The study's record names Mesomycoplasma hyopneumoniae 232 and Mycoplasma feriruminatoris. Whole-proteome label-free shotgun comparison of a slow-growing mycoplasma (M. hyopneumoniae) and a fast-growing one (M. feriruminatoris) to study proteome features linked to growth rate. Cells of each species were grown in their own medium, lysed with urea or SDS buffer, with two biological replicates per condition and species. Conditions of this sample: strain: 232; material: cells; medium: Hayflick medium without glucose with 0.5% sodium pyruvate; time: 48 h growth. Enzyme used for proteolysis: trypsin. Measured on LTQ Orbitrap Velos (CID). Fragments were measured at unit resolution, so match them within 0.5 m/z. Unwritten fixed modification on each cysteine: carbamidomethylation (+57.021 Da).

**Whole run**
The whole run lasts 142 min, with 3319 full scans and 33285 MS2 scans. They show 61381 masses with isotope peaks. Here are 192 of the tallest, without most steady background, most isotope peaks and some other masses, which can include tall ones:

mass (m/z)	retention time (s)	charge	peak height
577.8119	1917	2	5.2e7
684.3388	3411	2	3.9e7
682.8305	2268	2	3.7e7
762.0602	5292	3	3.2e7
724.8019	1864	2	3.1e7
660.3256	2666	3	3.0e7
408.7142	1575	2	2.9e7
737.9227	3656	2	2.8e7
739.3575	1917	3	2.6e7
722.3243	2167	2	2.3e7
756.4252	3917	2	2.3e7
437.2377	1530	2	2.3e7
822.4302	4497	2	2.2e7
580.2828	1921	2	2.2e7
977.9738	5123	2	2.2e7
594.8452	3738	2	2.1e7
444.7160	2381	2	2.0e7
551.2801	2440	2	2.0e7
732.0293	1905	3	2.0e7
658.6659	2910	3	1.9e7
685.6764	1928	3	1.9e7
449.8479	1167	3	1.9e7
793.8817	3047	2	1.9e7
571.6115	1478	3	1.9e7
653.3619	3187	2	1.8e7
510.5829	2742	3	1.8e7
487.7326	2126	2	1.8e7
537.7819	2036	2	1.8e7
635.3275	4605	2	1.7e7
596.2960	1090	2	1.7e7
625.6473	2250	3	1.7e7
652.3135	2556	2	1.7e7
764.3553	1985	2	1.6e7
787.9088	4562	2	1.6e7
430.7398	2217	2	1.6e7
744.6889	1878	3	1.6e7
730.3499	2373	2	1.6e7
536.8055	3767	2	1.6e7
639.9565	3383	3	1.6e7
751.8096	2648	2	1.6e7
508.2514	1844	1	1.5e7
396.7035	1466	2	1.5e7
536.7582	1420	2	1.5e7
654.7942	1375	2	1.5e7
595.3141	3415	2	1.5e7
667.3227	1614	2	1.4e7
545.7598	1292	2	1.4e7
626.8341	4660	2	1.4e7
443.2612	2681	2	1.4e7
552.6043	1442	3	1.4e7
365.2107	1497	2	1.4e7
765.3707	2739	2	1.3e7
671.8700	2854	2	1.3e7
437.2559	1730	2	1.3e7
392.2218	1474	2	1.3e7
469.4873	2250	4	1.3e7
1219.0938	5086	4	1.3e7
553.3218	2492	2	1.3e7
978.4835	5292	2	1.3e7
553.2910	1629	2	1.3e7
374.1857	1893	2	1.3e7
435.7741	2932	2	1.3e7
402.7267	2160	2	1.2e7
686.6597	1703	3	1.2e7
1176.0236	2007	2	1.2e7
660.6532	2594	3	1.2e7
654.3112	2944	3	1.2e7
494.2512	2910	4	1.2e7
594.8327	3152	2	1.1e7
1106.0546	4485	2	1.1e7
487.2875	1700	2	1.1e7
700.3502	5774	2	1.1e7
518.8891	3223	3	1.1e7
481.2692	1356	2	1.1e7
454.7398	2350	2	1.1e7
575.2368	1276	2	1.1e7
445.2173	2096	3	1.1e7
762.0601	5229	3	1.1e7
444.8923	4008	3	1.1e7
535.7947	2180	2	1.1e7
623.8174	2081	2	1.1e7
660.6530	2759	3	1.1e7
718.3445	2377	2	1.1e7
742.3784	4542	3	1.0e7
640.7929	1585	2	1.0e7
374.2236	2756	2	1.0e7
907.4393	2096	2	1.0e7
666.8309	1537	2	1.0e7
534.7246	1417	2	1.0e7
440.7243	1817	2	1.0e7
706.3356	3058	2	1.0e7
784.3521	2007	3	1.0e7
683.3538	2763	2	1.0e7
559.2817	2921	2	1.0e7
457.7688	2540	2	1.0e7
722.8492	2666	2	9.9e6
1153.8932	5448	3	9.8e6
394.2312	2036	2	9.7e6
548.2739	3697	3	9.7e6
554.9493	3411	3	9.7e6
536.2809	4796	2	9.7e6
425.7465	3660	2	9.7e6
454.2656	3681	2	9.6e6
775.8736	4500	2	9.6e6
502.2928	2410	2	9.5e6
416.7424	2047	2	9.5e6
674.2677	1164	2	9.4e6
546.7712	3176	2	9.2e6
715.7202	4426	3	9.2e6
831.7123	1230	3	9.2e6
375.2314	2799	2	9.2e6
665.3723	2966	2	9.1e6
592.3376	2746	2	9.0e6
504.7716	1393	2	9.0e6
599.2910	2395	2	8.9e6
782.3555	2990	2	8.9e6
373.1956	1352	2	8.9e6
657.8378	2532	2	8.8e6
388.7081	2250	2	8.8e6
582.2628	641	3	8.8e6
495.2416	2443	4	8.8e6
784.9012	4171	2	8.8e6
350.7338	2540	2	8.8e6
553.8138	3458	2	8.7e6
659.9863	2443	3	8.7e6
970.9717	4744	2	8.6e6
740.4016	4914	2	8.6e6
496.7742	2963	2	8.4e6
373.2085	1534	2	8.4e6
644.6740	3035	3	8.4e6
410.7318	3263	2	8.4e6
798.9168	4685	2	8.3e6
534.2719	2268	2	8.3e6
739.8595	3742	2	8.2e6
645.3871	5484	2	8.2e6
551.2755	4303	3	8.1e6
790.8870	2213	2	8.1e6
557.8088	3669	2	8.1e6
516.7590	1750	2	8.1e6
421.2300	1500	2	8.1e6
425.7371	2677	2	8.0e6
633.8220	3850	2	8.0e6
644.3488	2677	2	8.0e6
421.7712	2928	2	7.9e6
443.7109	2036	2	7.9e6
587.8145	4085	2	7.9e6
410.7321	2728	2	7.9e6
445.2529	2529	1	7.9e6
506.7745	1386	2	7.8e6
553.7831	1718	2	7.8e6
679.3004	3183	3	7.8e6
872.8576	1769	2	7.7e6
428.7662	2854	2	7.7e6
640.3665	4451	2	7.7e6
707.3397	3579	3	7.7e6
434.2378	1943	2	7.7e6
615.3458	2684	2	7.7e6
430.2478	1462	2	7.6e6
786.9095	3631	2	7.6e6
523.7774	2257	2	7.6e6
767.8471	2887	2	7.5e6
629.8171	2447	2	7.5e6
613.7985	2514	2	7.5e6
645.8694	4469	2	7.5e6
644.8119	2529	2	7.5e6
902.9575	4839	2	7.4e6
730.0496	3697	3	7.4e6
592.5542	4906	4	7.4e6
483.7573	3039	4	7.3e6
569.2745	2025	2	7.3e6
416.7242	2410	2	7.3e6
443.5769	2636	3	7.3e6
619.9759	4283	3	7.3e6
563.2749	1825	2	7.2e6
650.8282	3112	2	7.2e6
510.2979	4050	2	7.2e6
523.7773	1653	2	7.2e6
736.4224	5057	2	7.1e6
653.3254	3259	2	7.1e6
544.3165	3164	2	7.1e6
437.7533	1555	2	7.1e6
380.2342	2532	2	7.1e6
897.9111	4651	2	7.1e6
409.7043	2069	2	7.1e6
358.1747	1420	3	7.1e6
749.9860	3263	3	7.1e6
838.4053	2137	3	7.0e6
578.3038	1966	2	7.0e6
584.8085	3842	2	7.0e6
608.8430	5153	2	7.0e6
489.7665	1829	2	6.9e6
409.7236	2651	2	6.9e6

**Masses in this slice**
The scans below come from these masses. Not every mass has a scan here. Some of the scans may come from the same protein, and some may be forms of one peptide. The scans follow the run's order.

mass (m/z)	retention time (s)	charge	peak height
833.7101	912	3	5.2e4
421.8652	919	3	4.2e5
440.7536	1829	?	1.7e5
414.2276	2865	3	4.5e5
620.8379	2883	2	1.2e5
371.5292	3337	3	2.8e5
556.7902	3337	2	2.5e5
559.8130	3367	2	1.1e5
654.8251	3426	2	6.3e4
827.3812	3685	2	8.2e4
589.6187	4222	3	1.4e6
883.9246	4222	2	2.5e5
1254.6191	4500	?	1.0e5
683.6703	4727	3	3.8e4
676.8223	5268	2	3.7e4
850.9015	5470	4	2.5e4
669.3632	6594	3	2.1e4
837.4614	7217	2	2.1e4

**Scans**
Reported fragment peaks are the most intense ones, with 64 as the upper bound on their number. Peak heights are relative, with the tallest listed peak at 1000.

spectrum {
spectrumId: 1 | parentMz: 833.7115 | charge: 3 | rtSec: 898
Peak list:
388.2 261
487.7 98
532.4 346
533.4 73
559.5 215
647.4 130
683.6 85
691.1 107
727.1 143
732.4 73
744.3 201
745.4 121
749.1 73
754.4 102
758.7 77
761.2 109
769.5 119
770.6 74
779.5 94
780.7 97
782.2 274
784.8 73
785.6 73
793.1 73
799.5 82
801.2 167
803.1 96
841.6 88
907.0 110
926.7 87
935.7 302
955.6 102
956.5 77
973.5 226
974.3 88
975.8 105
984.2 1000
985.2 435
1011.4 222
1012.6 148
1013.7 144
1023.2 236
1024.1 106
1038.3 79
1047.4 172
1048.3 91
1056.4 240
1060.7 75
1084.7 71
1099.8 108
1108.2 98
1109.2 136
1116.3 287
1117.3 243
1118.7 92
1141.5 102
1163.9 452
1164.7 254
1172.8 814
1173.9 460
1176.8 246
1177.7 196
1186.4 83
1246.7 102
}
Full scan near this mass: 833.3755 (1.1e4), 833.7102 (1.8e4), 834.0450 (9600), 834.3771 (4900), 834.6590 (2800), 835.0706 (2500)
Sequences that fit: unidentified

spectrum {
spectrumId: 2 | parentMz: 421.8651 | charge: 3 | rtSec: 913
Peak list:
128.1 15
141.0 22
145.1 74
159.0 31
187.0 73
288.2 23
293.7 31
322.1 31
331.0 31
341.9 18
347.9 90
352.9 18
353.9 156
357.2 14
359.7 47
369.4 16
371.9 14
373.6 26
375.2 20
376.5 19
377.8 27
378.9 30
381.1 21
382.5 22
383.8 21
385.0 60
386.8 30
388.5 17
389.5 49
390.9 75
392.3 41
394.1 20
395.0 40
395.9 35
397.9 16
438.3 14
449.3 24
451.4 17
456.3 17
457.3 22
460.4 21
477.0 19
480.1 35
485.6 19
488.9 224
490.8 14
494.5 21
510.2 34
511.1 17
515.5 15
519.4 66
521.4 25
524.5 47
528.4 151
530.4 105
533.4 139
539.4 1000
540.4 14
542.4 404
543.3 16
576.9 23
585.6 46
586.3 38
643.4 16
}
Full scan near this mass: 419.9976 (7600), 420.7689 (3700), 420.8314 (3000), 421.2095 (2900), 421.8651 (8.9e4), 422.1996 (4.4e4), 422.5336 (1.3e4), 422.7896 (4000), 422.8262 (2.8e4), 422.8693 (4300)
Sequences that fit: no reliable match

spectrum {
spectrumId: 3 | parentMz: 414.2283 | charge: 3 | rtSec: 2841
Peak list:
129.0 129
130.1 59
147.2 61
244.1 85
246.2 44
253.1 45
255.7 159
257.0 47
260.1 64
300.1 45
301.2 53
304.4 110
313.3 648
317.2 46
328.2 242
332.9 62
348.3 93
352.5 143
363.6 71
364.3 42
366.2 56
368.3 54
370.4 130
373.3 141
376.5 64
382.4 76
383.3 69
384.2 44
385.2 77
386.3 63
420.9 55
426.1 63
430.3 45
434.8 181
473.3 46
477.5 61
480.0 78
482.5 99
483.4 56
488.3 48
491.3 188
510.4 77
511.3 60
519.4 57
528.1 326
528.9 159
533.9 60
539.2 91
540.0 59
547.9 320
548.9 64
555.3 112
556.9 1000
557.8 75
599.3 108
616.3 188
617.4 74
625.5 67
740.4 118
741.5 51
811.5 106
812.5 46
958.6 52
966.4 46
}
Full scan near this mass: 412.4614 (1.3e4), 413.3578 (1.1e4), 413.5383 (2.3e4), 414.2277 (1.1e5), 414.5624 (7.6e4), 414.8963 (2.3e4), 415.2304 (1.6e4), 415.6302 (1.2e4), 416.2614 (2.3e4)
Sequences that fit: {"KGPFADDHLLK": "confident, 99%"}
Peaks accounted for:
- 556.9: y10(2+)
- 313.3: y5(2+)
- 528.1: y9(2+)
- 547.9: b10(2+)
- 328.2: b9(3+)
- 616.3: b6
- 491.3: b9(2+)
- 434.8: b8(2+)
- 255.7: y4(2+)
- 373.3: y3
- 129.0: y1-H2O
- 740.4: y6
- 304.4: y5-H2O(2+)
- 599.3: b6-NH3
- 811.5: y7
- 482.5: b9-H2O(2+)
- 539.2: b10-H2O(2+) or b10-NH3(2+)
- 480.0: y8(2+)
- 510.4: y4
- 617.4: b6 iso1
- 625.5: y5
- 260.1: y2
- 147.2: y1
- 958.6: y8
- 741.5: y6 iso1
- 812.5: y7 iso1
- 430.3: b4

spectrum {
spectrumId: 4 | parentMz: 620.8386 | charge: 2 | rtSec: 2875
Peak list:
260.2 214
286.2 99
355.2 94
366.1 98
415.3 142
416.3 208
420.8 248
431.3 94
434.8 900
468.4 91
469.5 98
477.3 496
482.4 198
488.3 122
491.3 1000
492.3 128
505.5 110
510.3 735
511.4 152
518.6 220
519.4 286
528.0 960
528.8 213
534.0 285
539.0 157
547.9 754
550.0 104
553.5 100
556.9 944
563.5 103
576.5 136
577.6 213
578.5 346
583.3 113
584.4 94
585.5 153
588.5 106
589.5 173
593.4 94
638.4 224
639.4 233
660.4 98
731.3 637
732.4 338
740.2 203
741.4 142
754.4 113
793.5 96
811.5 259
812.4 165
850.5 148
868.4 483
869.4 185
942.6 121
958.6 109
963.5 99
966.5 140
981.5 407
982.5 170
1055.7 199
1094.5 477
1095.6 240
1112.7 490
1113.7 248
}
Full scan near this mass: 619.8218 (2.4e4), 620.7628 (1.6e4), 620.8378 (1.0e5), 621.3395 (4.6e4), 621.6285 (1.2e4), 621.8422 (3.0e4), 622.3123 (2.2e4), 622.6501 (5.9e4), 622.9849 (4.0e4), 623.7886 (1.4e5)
Same neutral mass as scan 3, at another charge. Shared peaks include scan 3's b8(2+), b9(2+), y2, y4, y7, y8 and y10(2+).
Sequences that fit: {"KGPFADDHLLK": "confident, 99%"}
Peaks accounted for:
- 491.3: b9(2+)
- 556.9: y10(2+)
- 434.8: b8(2+)
- 547.9: b10(2+) or y10-H2O(2+)
- 510.3: y4
- 731.3: b7
- 1112.7: y10
- 868.4: b8
- 1094.5: b10
- 981.5: b9
- 732.4: b7 iso1
- 811.5: y7
- 1113.7: y10 iso1
- 1095.6: b10 iso1
- 260.2: y2
- 1055.7: y9
- 869.4: b8 iso1
- 982.5: b9 iso1
- 812.4: y7 iso1
- 511.4: y4 iso1
- 850.5: b8-H2O
- 958.6: y8
- 963.5: b9-H2O

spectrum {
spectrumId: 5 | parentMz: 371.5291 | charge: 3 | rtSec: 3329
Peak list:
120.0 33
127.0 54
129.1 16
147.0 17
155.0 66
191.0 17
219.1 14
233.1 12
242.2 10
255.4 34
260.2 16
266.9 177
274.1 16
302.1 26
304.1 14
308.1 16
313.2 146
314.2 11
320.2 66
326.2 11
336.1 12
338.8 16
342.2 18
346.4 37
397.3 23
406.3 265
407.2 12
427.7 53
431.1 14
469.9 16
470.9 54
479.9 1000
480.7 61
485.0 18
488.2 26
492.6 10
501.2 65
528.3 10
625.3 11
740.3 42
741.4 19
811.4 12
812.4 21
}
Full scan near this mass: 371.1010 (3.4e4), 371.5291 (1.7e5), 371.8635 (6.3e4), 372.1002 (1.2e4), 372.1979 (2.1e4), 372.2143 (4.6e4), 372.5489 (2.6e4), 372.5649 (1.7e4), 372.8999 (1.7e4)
Relative to scan 3, the neutral mass is about 128.10 Da lighter. Recurring here: that scan's y5, y5(2+), y7 and y8(2+). Moved by the same mass, divided by the ion's charge: that scan's b4 to 302.1 (b3 here), b6 to 488.2 (b5 here), b9(2+) to 427.7 (b8(2+) here).
Sequences that fit: {"GPFADDHLLK": "confident, 99%"}
Peaks accounted for:
- 479.9: y8(2+)
- 406.3: y7(2+)
- 313.2: y5(2+)
- 155.0: b2
- 320.2: y8(3+)
- 127.0: a2
- 470.9: y8-H2O(2+)
- 427.7: b8(2+)
- 120.0: immonium F
- 302.1: b3
- 488.2: b5
- 397.3: y7-H2O(2+)
- 811.4: y7
- 625.3: y5

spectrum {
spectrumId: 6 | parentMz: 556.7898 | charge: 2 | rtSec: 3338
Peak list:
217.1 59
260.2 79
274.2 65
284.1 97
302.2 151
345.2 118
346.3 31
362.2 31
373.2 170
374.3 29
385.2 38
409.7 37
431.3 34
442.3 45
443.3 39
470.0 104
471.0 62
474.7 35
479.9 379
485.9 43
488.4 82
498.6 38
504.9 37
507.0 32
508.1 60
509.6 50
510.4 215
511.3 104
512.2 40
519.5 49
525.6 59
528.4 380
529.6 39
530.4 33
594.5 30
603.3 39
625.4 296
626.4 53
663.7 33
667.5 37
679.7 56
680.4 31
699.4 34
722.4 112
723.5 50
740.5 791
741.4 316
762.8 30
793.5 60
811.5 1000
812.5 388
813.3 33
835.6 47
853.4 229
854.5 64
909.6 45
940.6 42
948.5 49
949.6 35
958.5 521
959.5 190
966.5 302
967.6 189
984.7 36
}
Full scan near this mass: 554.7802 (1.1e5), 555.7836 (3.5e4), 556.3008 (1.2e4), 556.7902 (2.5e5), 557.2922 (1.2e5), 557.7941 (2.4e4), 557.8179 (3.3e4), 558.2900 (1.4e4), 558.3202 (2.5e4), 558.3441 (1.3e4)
The same neutral mass as scan 5, at another charge and at about the same time. Shared peaks include that scan's b3, b5, y5, y7 and y8(2+).
Sequences that fit: {"GPFADDHLLK": "confident, 99%"}
Peaks accounted for:
- 811.5: y7
- 740.5: y6
- 958.5: y8
- 812.5: y7 iso1
- 528.4: y9(2+)
- 479.9: y8(2+)
- 741.4: y6 iso1
- 966.5: b9
- 625.4: y5
- 853.4: b8
- 510.4: y4
- 959.5: y8 iso1
- 967.6: b9 iso1
- 373.2: b4 or y3
- 302.2: b3
- 345.2: a4
- 722.4: b7-H2O
- 284.1: b3-H2O
- 488.4: b5
- 260.2: y2
- 274.2: a3
- 854.5: b8 iso1
- 793.5: y7-H2O
- 626.4: y5 iso1
- 948.5: b9-H2O
- 940.6: y8-H2O
- 603.3: b6
- 949.6: b9-H2O iso1

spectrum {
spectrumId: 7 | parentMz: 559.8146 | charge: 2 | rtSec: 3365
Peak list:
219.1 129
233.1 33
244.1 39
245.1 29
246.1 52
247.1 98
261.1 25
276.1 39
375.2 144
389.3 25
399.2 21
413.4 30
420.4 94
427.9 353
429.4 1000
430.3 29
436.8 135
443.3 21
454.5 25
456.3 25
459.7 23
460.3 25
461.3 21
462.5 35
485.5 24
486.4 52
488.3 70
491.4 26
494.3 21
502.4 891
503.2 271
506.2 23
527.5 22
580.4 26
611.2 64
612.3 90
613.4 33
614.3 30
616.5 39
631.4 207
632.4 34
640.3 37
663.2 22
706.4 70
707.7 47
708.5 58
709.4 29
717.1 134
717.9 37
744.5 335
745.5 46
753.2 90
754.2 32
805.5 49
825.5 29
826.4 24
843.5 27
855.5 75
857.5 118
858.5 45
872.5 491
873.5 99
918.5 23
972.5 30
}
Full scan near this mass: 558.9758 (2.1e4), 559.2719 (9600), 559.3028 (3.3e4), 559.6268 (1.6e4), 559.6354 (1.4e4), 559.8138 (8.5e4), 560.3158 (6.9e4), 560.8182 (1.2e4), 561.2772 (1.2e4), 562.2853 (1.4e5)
Sequences that fit: {"FVQIQNIEK": "confident, 99%"}
Peaks accounted for:
- 872.5: y7
- 427.9: y7-H2O(2+)
- 744.5: y6
- 631.4: y5
- 375.2: b3
- 436.8: y7(2+)
- 219.1: a2
- 873.5: y7 iso1
- 247.1: b2
- 855.5: y7-NH3
- 488.3: b4
- 745.5: y6 iso1
- 276.1: y2
- 632.4: y5 iso1
- 972.5: b8
- 825.5: b7-H2O
- 843.5: b7
- 460.3: a4
- 389.3: y3

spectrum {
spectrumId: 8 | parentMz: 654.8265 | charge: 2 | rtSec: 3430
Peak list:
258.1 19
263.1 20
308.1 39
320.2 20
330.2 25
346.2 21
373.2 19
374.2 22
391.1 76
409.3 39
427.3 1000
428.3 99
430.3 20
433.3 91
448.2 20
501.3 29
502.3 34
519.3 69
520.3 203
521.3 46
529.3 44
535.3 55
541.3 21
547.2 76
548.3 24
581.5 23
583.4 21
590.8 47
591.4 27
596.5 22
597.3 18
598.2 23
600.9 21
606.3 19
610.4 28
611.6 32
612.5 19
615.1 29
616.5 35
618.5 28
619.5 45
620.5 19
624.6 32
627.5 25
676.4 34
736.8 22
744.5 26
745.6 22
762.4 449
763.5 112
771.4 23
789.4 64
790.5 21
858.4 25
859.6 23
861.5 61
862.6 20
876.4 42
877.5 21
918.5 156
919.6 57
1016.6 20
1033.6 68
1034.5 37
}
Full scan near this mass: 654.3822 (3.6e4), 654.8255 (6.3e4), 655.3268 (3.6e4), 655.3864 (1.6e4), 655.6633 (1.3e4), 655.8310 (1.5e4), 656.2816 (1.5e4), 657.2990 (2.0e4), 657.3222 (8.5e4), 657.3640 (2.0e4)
Sequences that fit: {"AGFDGVEISSAQK": "confident, 99%"}
Peaks accounted for:
- 762.4: y7
- 520.3: y5
- 918.5: y9
- 763.5: y7 iso1
- 433.3: y4
- 391.1: b4
- 547.2: b6
- 519.3: a6
- 1033.6: y10
- 789.4: b8
- 861.5: y8
- 919.6: y9 iso1
- 590.8: y11(2+)
- 521.3: y5 iso1
- 529.3: b6-H2O
- 876.4: b9
- 1034.5: b11
- 502.3: y5-H2O
- 676.4: b7
- 744.5: y7-H2O
- 858.4: b9-H2O
- 548.3: b6 iso1
- 771.4: b8-H2O
- 346.2: y3
- 877.5: b9 iso1
- 790.5: b8 iso1
- 448.2: b5
- 862.6: y8 iso1
- 373.2: b4-H2O

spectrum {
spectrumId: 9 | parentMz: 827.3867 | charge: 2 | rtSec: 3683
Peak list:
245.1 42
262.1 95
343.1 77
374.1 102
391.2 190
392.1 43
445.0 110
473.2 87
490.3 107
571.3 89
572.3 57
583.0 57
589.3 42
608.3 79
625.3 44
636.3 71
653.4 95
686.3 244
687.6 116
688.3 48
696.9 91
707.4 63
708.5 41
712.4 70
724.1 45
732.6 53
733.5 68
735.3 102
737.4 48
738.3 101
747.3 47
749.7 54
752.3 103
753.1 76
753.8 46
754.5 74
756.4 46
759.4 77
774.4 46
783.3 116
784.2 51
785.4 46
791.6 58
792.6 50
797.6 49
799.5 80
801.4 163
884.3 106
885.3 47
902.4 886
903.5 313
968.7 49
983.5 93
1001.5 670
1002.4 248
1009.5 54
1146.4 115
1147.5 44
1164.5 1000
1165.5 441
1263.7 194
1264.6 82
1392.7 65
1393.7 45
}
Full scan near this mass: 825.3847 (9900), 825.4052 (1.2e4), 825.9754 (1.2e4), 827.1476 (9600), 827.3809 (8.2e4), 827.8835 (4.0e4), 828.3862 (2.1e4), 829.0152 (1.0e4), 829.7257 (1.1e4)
Sequences that fit: {"FNEVYVTDDMVGHK": "confident, 99%"}
Peaks accounted for:
- 1164.5: y10
- 902.4: y8
- 1001.5: y9
- 1165.5: y10 iso1
- 903.5: y8 iso1
- 1002.4: y9 iso1
- 686.3: y6
- 1263.7: y11
- 391.2: b3
- 801.4: y7
- 783.3: y7-H2O
- 490.3: b4
- 884.3: y8-H2O
- 752.3: b6
- 374.1: b3-NH3
- 735.3: b6-NH3
- 262.1: b2
- 653.4: b5
- 983.5: y9-H2O
- 696.9: y12(2+)
- 571.3: y5
- 473.2: b4-NH3
- 1264.6: y11 iso1
- 636.3: b5-NH3
- 1392.7: y12
- 784.2: y7-H2O iso1
- 1393.7: y12 iso1
- 625.3: a5
- 392.1: b3 iso1
- 245.1: b2-NH3

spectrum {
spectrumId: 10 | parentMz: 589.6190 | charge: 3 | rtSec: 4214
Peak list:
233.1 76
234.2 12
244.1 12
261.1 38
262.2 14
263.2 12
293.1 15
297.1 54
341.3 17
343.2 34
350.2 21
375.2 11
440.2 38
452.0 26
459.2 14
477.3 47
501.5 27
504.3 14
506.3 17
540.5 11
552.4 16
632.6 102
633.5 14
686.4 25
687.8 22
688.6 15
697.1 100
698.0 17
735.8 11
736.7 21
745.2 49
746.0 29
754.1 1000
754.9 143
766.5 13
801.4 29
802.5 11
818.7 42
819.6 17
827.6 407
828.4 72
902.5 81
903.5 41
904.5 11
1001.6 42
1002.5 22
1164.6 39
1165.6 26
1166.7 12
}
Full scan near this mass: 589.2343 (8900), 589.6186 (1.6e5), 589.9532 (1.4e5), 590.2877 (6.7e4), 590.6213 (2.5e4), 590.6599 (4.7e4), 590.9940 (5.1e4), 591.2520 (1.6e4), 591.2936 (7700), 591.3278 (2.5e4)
Relative to scan 9, this peptide measures about 113.08 Da heavier. Recurring here: scan 9's y6, y7, y8, y9, y10 and y12(2+).
Sequences that fit: {"IFNEVYVTDDMVGHK": "confident, 99%"}
Peaks accounted for:
- 754.1: y13(2+)
- 827.6: y14(2+)
- 632.6: y11(2+)
- 697.1: y12(2+)
- 902.5: y8
- 233.1: a2
- 1001.6: y9
- 903.5: y8 iso1
- 1164.6: y10
- 261.1: b2
- 440.2: y4
- 801.4: y7
- 501.5: y9(2+)
- 1165.6: y10 iso1
- 452.0: y8(2+)
- 686.4: y6
- 1002.5: y9 iso1
- 802.5: y7 iso1

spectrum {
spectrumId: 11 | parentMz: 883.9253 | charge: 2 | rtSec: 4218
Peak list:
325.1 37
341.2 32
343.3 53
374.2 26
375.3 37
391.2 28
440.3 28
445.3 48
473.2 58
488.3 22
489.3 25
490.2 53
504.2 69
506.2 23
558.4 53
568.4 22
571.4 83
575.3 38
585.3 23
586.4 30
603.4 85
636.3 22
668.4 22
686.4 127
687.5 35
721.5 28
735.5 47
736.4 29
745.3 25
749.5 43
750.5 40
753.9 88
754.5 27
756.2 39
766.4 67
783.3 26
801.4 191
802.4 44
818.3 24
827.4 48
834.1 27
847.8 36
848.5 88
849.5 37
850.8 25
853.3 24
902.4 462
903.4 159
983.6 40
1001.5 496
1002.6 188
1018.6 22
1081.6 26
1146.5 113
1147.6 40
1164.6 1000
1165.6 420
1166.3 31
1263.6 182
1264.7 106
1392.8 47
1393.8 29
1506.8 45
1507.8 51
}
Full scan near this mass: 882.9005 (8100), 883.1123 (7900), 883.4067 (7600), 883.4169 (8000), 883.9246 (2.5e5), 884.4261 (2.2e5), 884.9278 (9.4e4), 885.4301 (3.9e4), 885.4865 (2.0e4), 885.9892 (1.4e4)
The same neutral mass as scan 10, in a different charge state and at about the same time. Shared peaks include that scan's y4, y6, y7, y8, y9, y10, y13(2+) and y14(2+).
Sequences that fit: {"IFNEVYVTDDMVGHK": "confident, 99%"}
Peaks accounted for:
- 1164.6: y10
- 1001.5: y9
- 902.4: y8
- 1165.6: y10 iso1
- 801.4: y7
- 1002.6: y9 iso1
- 1263.6: y11
- 903.4: y8 iso1
- 686.4: y6
- 1146.5: y10-H2O
- 1264.7: y11 iso1
- 753.9: y13(2+)
- 848.5: b7-NH3
- 603.4: b5
- 571.4: y5
- 504.2: b4
- 766.4: b6
- 1507.8: y13 iso1
- 827.4: y14(2+)
- 1392.8: y12
- 1506.8: y13
- 802.4: y7 iso1
- 749.5: b6-NH3
- 983.6: y9-H2O
- 575.3: a5
- 375.3: b3
- 849.5: b7-NH3 iso1
- 687.5: y6 iso1
- 341.2: y3
- 586.4: b5-NH3
- 1393.8: y12 iso1
- 440.3: y4
- 1081.6: b9
- 783.3: y7-H2O
- 585.3: b5-H2O
- 668.4: y6-H2O

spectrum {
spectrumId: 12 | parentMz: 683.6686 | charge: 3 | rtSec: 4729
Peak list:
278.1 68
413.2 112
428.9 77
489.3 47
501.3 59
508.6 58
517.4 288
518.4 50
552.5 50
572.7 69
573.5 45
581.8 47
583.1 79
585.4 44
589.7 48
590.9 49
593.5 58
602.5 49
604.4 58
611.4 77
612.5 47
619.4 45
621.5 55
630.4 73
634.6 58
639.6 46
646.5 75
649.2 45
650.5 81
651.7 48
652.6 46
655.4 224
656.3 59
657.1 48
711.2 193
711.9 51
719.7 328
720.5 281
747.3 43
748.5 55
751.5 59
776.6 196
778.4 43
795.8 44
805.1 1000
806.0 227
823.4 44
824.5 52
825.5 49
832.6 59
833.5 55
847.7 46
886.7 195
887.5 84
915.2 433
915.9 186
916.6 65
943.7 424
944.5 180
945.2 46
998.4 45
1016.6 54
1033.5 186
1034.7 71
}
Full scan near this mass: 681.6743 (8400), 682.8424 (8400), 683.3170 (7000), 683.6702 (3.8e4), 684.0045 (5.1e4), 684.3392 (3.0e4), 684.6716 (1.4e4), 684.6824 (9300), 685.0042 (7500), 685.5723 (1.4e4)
Sequences that fit: {"YGGYGIEFEPNATEVFKK": "confident, 99%"}
Peaks accounted for:
- 805.1: y14(2+)
- 915.2: y16(2+)
- 943.7: y17(2+)
- 719.7: y12(2+)
- 517.4: y9(2+)
- 655.4: y11(2+)
- 776.6: y13(2+)
- 886.7: y15(2+)
- 711.2: y12-H2O(2+)
- 1033.5: y9
- 413.2: a4
- 887.5: b8
- 650.5: y5
- 611.4: b6
- 1034.7: y9 iso1
- 278.1: b3
- 751.5: y6
- 998.4: b9-H2O

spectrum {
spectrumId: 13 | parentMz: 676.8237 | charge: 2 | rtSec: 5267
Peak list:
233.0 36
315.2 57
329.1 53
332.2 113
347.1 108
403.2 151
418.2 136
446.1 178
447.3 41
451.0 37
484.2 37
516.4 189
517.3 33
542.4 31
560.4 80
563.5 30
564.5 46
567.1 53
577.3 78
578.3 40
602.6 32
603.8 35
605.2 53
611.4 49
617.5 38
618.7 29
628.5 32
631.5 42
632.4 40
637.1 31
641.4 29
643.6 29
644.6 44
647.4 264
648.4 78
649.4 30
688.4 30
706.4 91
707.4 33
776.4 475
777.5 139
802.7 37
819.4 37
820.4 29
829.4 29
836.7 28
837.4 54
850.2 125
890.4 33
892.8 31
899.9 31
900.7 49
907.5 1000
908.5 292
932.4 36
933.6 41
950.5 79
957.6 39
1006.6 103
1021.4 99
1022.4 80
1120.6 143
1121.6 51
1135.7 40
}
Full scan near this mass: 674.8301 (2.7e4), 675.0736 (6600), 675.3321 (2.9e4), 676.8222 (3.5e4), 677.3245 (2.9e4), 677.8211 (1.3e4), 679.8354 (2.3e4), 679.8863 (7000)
Sequences that fit: {"MTNVMEMIANAK": "confident, 99%"}
Peaks accounted for:
- 907.5: y8
- 776.4: y7
- 908.5: y8 iso1
- 647.4: y6
- 516.4: y5
- 446.1: b4
- 403.2: y4
- 1120.6: y10
- 777.5: y7 iso1
- 418.2: a4
- 332.2: y3
- 347.1: b3
- 1006.6: y9
- 1021.4: b9
- 706.4: b6
- 1022.4: b9 iso1
- 560.4: b5-NH3
- 950.5: b8
- 648.4: y6 iso1
- 577.3: b5
- 315.2: y3-NH3
- 837.4: b7
- 329.1: b3-H2O
- 1121.6: y10 iso1
- 611.4: y11(2+)
- 447.3: b4 iso1
- 1135.7: b10
- 819.4: b7-H2O
- 932.4: b8-H2O
- 233.0: b2
- 707.4: b6 iso1
- 890.4: y8-NH3
- 517.3: y5 iso1
- 688.4: b6-H2O

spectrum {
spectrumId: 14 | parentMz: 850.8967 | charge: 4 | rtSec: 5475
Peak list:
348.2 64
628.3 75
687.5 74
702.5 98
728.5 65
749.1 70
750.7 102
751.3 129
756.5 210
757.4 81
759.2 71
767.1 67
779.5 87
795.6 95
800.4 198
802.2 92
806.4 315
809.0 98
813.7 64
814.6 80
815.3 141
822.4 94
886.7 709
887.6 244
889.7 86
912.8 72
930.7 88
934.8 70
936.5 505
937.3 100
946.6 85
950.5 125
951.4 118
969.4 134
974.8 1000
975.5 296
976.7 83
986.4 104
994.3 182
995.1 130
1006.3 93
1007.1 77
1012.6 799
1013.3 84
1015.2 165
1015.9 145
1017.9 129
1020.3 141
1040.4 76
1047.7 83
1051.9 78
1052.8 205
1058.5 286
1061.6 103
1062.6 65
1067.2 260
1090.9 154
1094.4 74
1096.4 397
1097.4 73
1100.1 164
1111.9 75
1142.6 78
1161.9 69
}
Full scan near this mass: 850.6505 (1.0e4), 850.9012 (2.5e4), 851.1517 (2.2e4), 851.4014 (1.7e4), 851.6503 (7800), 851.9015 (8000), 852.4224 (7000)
Sequences that fit: unassigned

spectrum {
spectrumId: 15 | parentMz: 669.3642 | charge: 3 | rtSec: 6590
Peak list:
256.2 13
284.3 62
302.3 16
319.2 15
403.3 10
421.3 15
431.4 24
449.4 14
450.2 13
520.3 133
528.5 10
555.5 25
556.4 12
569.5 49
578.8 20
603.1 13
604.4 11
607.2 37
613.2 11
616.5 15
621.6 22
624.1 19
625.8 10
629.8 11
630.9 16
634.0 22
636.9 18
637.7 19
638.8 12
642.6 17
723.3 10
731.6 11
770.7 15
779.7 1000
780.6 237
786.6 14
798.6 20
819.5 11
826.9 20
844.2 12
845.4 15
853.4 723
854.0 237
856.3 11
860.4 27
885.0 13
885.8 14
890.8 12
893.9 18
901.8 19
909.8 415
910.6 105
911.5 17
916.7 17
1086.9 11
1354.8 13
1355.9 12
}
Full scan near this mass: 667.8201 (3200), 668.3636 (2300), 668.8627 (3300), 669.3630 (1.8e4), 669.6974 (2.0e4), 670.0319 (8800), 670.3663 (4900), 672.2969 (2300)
Sequences that fit: {"STIFPQFVGLTFLVHN(+0.98)GK": "probable, 85%"}
Peaks accounted for:
- 779.7: y14(2+)
- 853.4: y15(2+)
- 909.8: y16(2+)
- 520.3: y14(3+)
- 284.3: b3-H2O
- 555.5: y5
- 431.4: b4-H2O

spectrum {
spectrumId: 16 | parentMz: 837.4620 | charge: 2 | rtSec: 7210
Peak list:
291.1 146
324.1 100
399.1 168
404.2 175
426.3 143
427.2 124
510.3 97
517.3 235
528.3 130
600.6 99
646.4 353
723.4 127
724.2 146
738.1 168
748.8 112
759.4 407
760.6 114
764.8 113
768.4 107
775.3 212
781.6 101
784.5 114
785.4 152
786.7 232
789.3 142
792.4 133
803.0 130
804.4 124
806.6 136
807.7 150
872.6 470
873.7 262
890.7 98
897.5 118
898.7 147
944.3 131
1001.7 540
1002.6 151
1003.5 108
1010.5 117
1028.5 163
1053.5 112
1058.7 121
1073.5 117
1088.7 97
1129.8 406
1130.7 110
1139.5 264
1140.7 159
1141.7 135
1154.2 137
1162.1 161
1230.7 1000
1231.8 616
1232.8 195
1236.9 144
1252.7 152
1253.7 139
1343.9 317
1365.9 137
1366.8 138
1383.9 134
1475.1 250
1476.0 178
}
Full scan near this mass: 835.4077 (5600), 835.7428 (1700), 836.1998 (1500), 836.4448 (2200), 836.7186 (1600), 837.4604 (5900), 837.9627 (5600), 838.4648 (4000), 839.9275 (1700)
Sequences that fit: {"QAMITQEIIEIISGK": "confident, 99%"}
Peaks accounted for:
- 1230.7: y11
- 1231.8: y11 iso1
- 1001.7: y9
- 872.6: y8
- 759.4: y7
- 1129.8: y10
- 646.4: y6
- 1343.9: y12
- 873.7: y8 iso1
- 517.3: y5
- 404.2: y4
- 738.1: y13(2+)
- 1028.5: b9
- 1252.7: b11-H2O
- 785.4: b7-NH3
- 1002.6: y9 iso1
- 291.1: y3
- 426.3: b4-H2O
- 1366.8: b12-NH3
- 1383.9: b12
- 528.3: b5-NH3
- 897.5: b8-H2O
- 1010.5: b9-H2O
- 784.5: b7-H2O
- 760.6: y7 iso1
- 1130.7: y10 iso1

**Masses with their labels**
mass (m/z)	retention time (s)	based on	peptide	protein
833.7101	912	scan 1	unknown	-
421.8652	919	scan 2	unknown	-
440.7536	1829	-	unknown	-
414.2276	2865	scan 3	KGPFADDHLLK	rpsS
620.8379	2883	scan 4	KGPFADDHLLK	rpsS
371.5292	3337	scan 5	GPFADDHLLK	rpsS
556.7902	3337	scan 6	GPFADDHLLK	rpsS
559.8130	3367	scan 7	FVQIQNIEK	atpG
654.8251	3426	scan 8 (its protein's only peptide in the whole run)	AGFDGVEISSAQK	baiH (rests on one peptide)
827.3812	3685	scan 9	FNEVYVTDDMVGHK	rpsS
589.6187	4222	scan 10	IFNEVYVTDDMVGHK	rpsS
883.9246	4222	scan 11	IFNEVYVTDDMVGHK	rpsS
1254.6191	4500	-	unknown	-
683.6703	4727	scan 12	YGGYGIEFEPNATEVFKK	atpG
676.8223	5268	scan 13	MTNVMEMIANAK	atpG
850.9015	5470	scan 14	unknown	-
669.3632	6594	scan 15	STIFPQFVGLTFLVHN(+0.98)GK	rpsS
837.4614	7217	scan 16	QAMITQEIIEIISGK	atpG

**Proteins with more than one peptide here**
- Scans 3, 4, 5, 6, 9, 10, 11 and 15: 5 peptides of Small ribosomal subunit protein uS19 (rpsS, Q601L1, Mesomycoplasma hyopneumoniae). These scans cover residues 7-17 and 38-70 of its 90 residues.
- Scans 7, 12, 13 and 16: 4 peptides of ATP synthase gamma chain (atpG, Q601Z6, Mesomycoplasma hyopneumoniae). These scans cover residues 11-31, 192-209 and 261-275 of its 276 residues.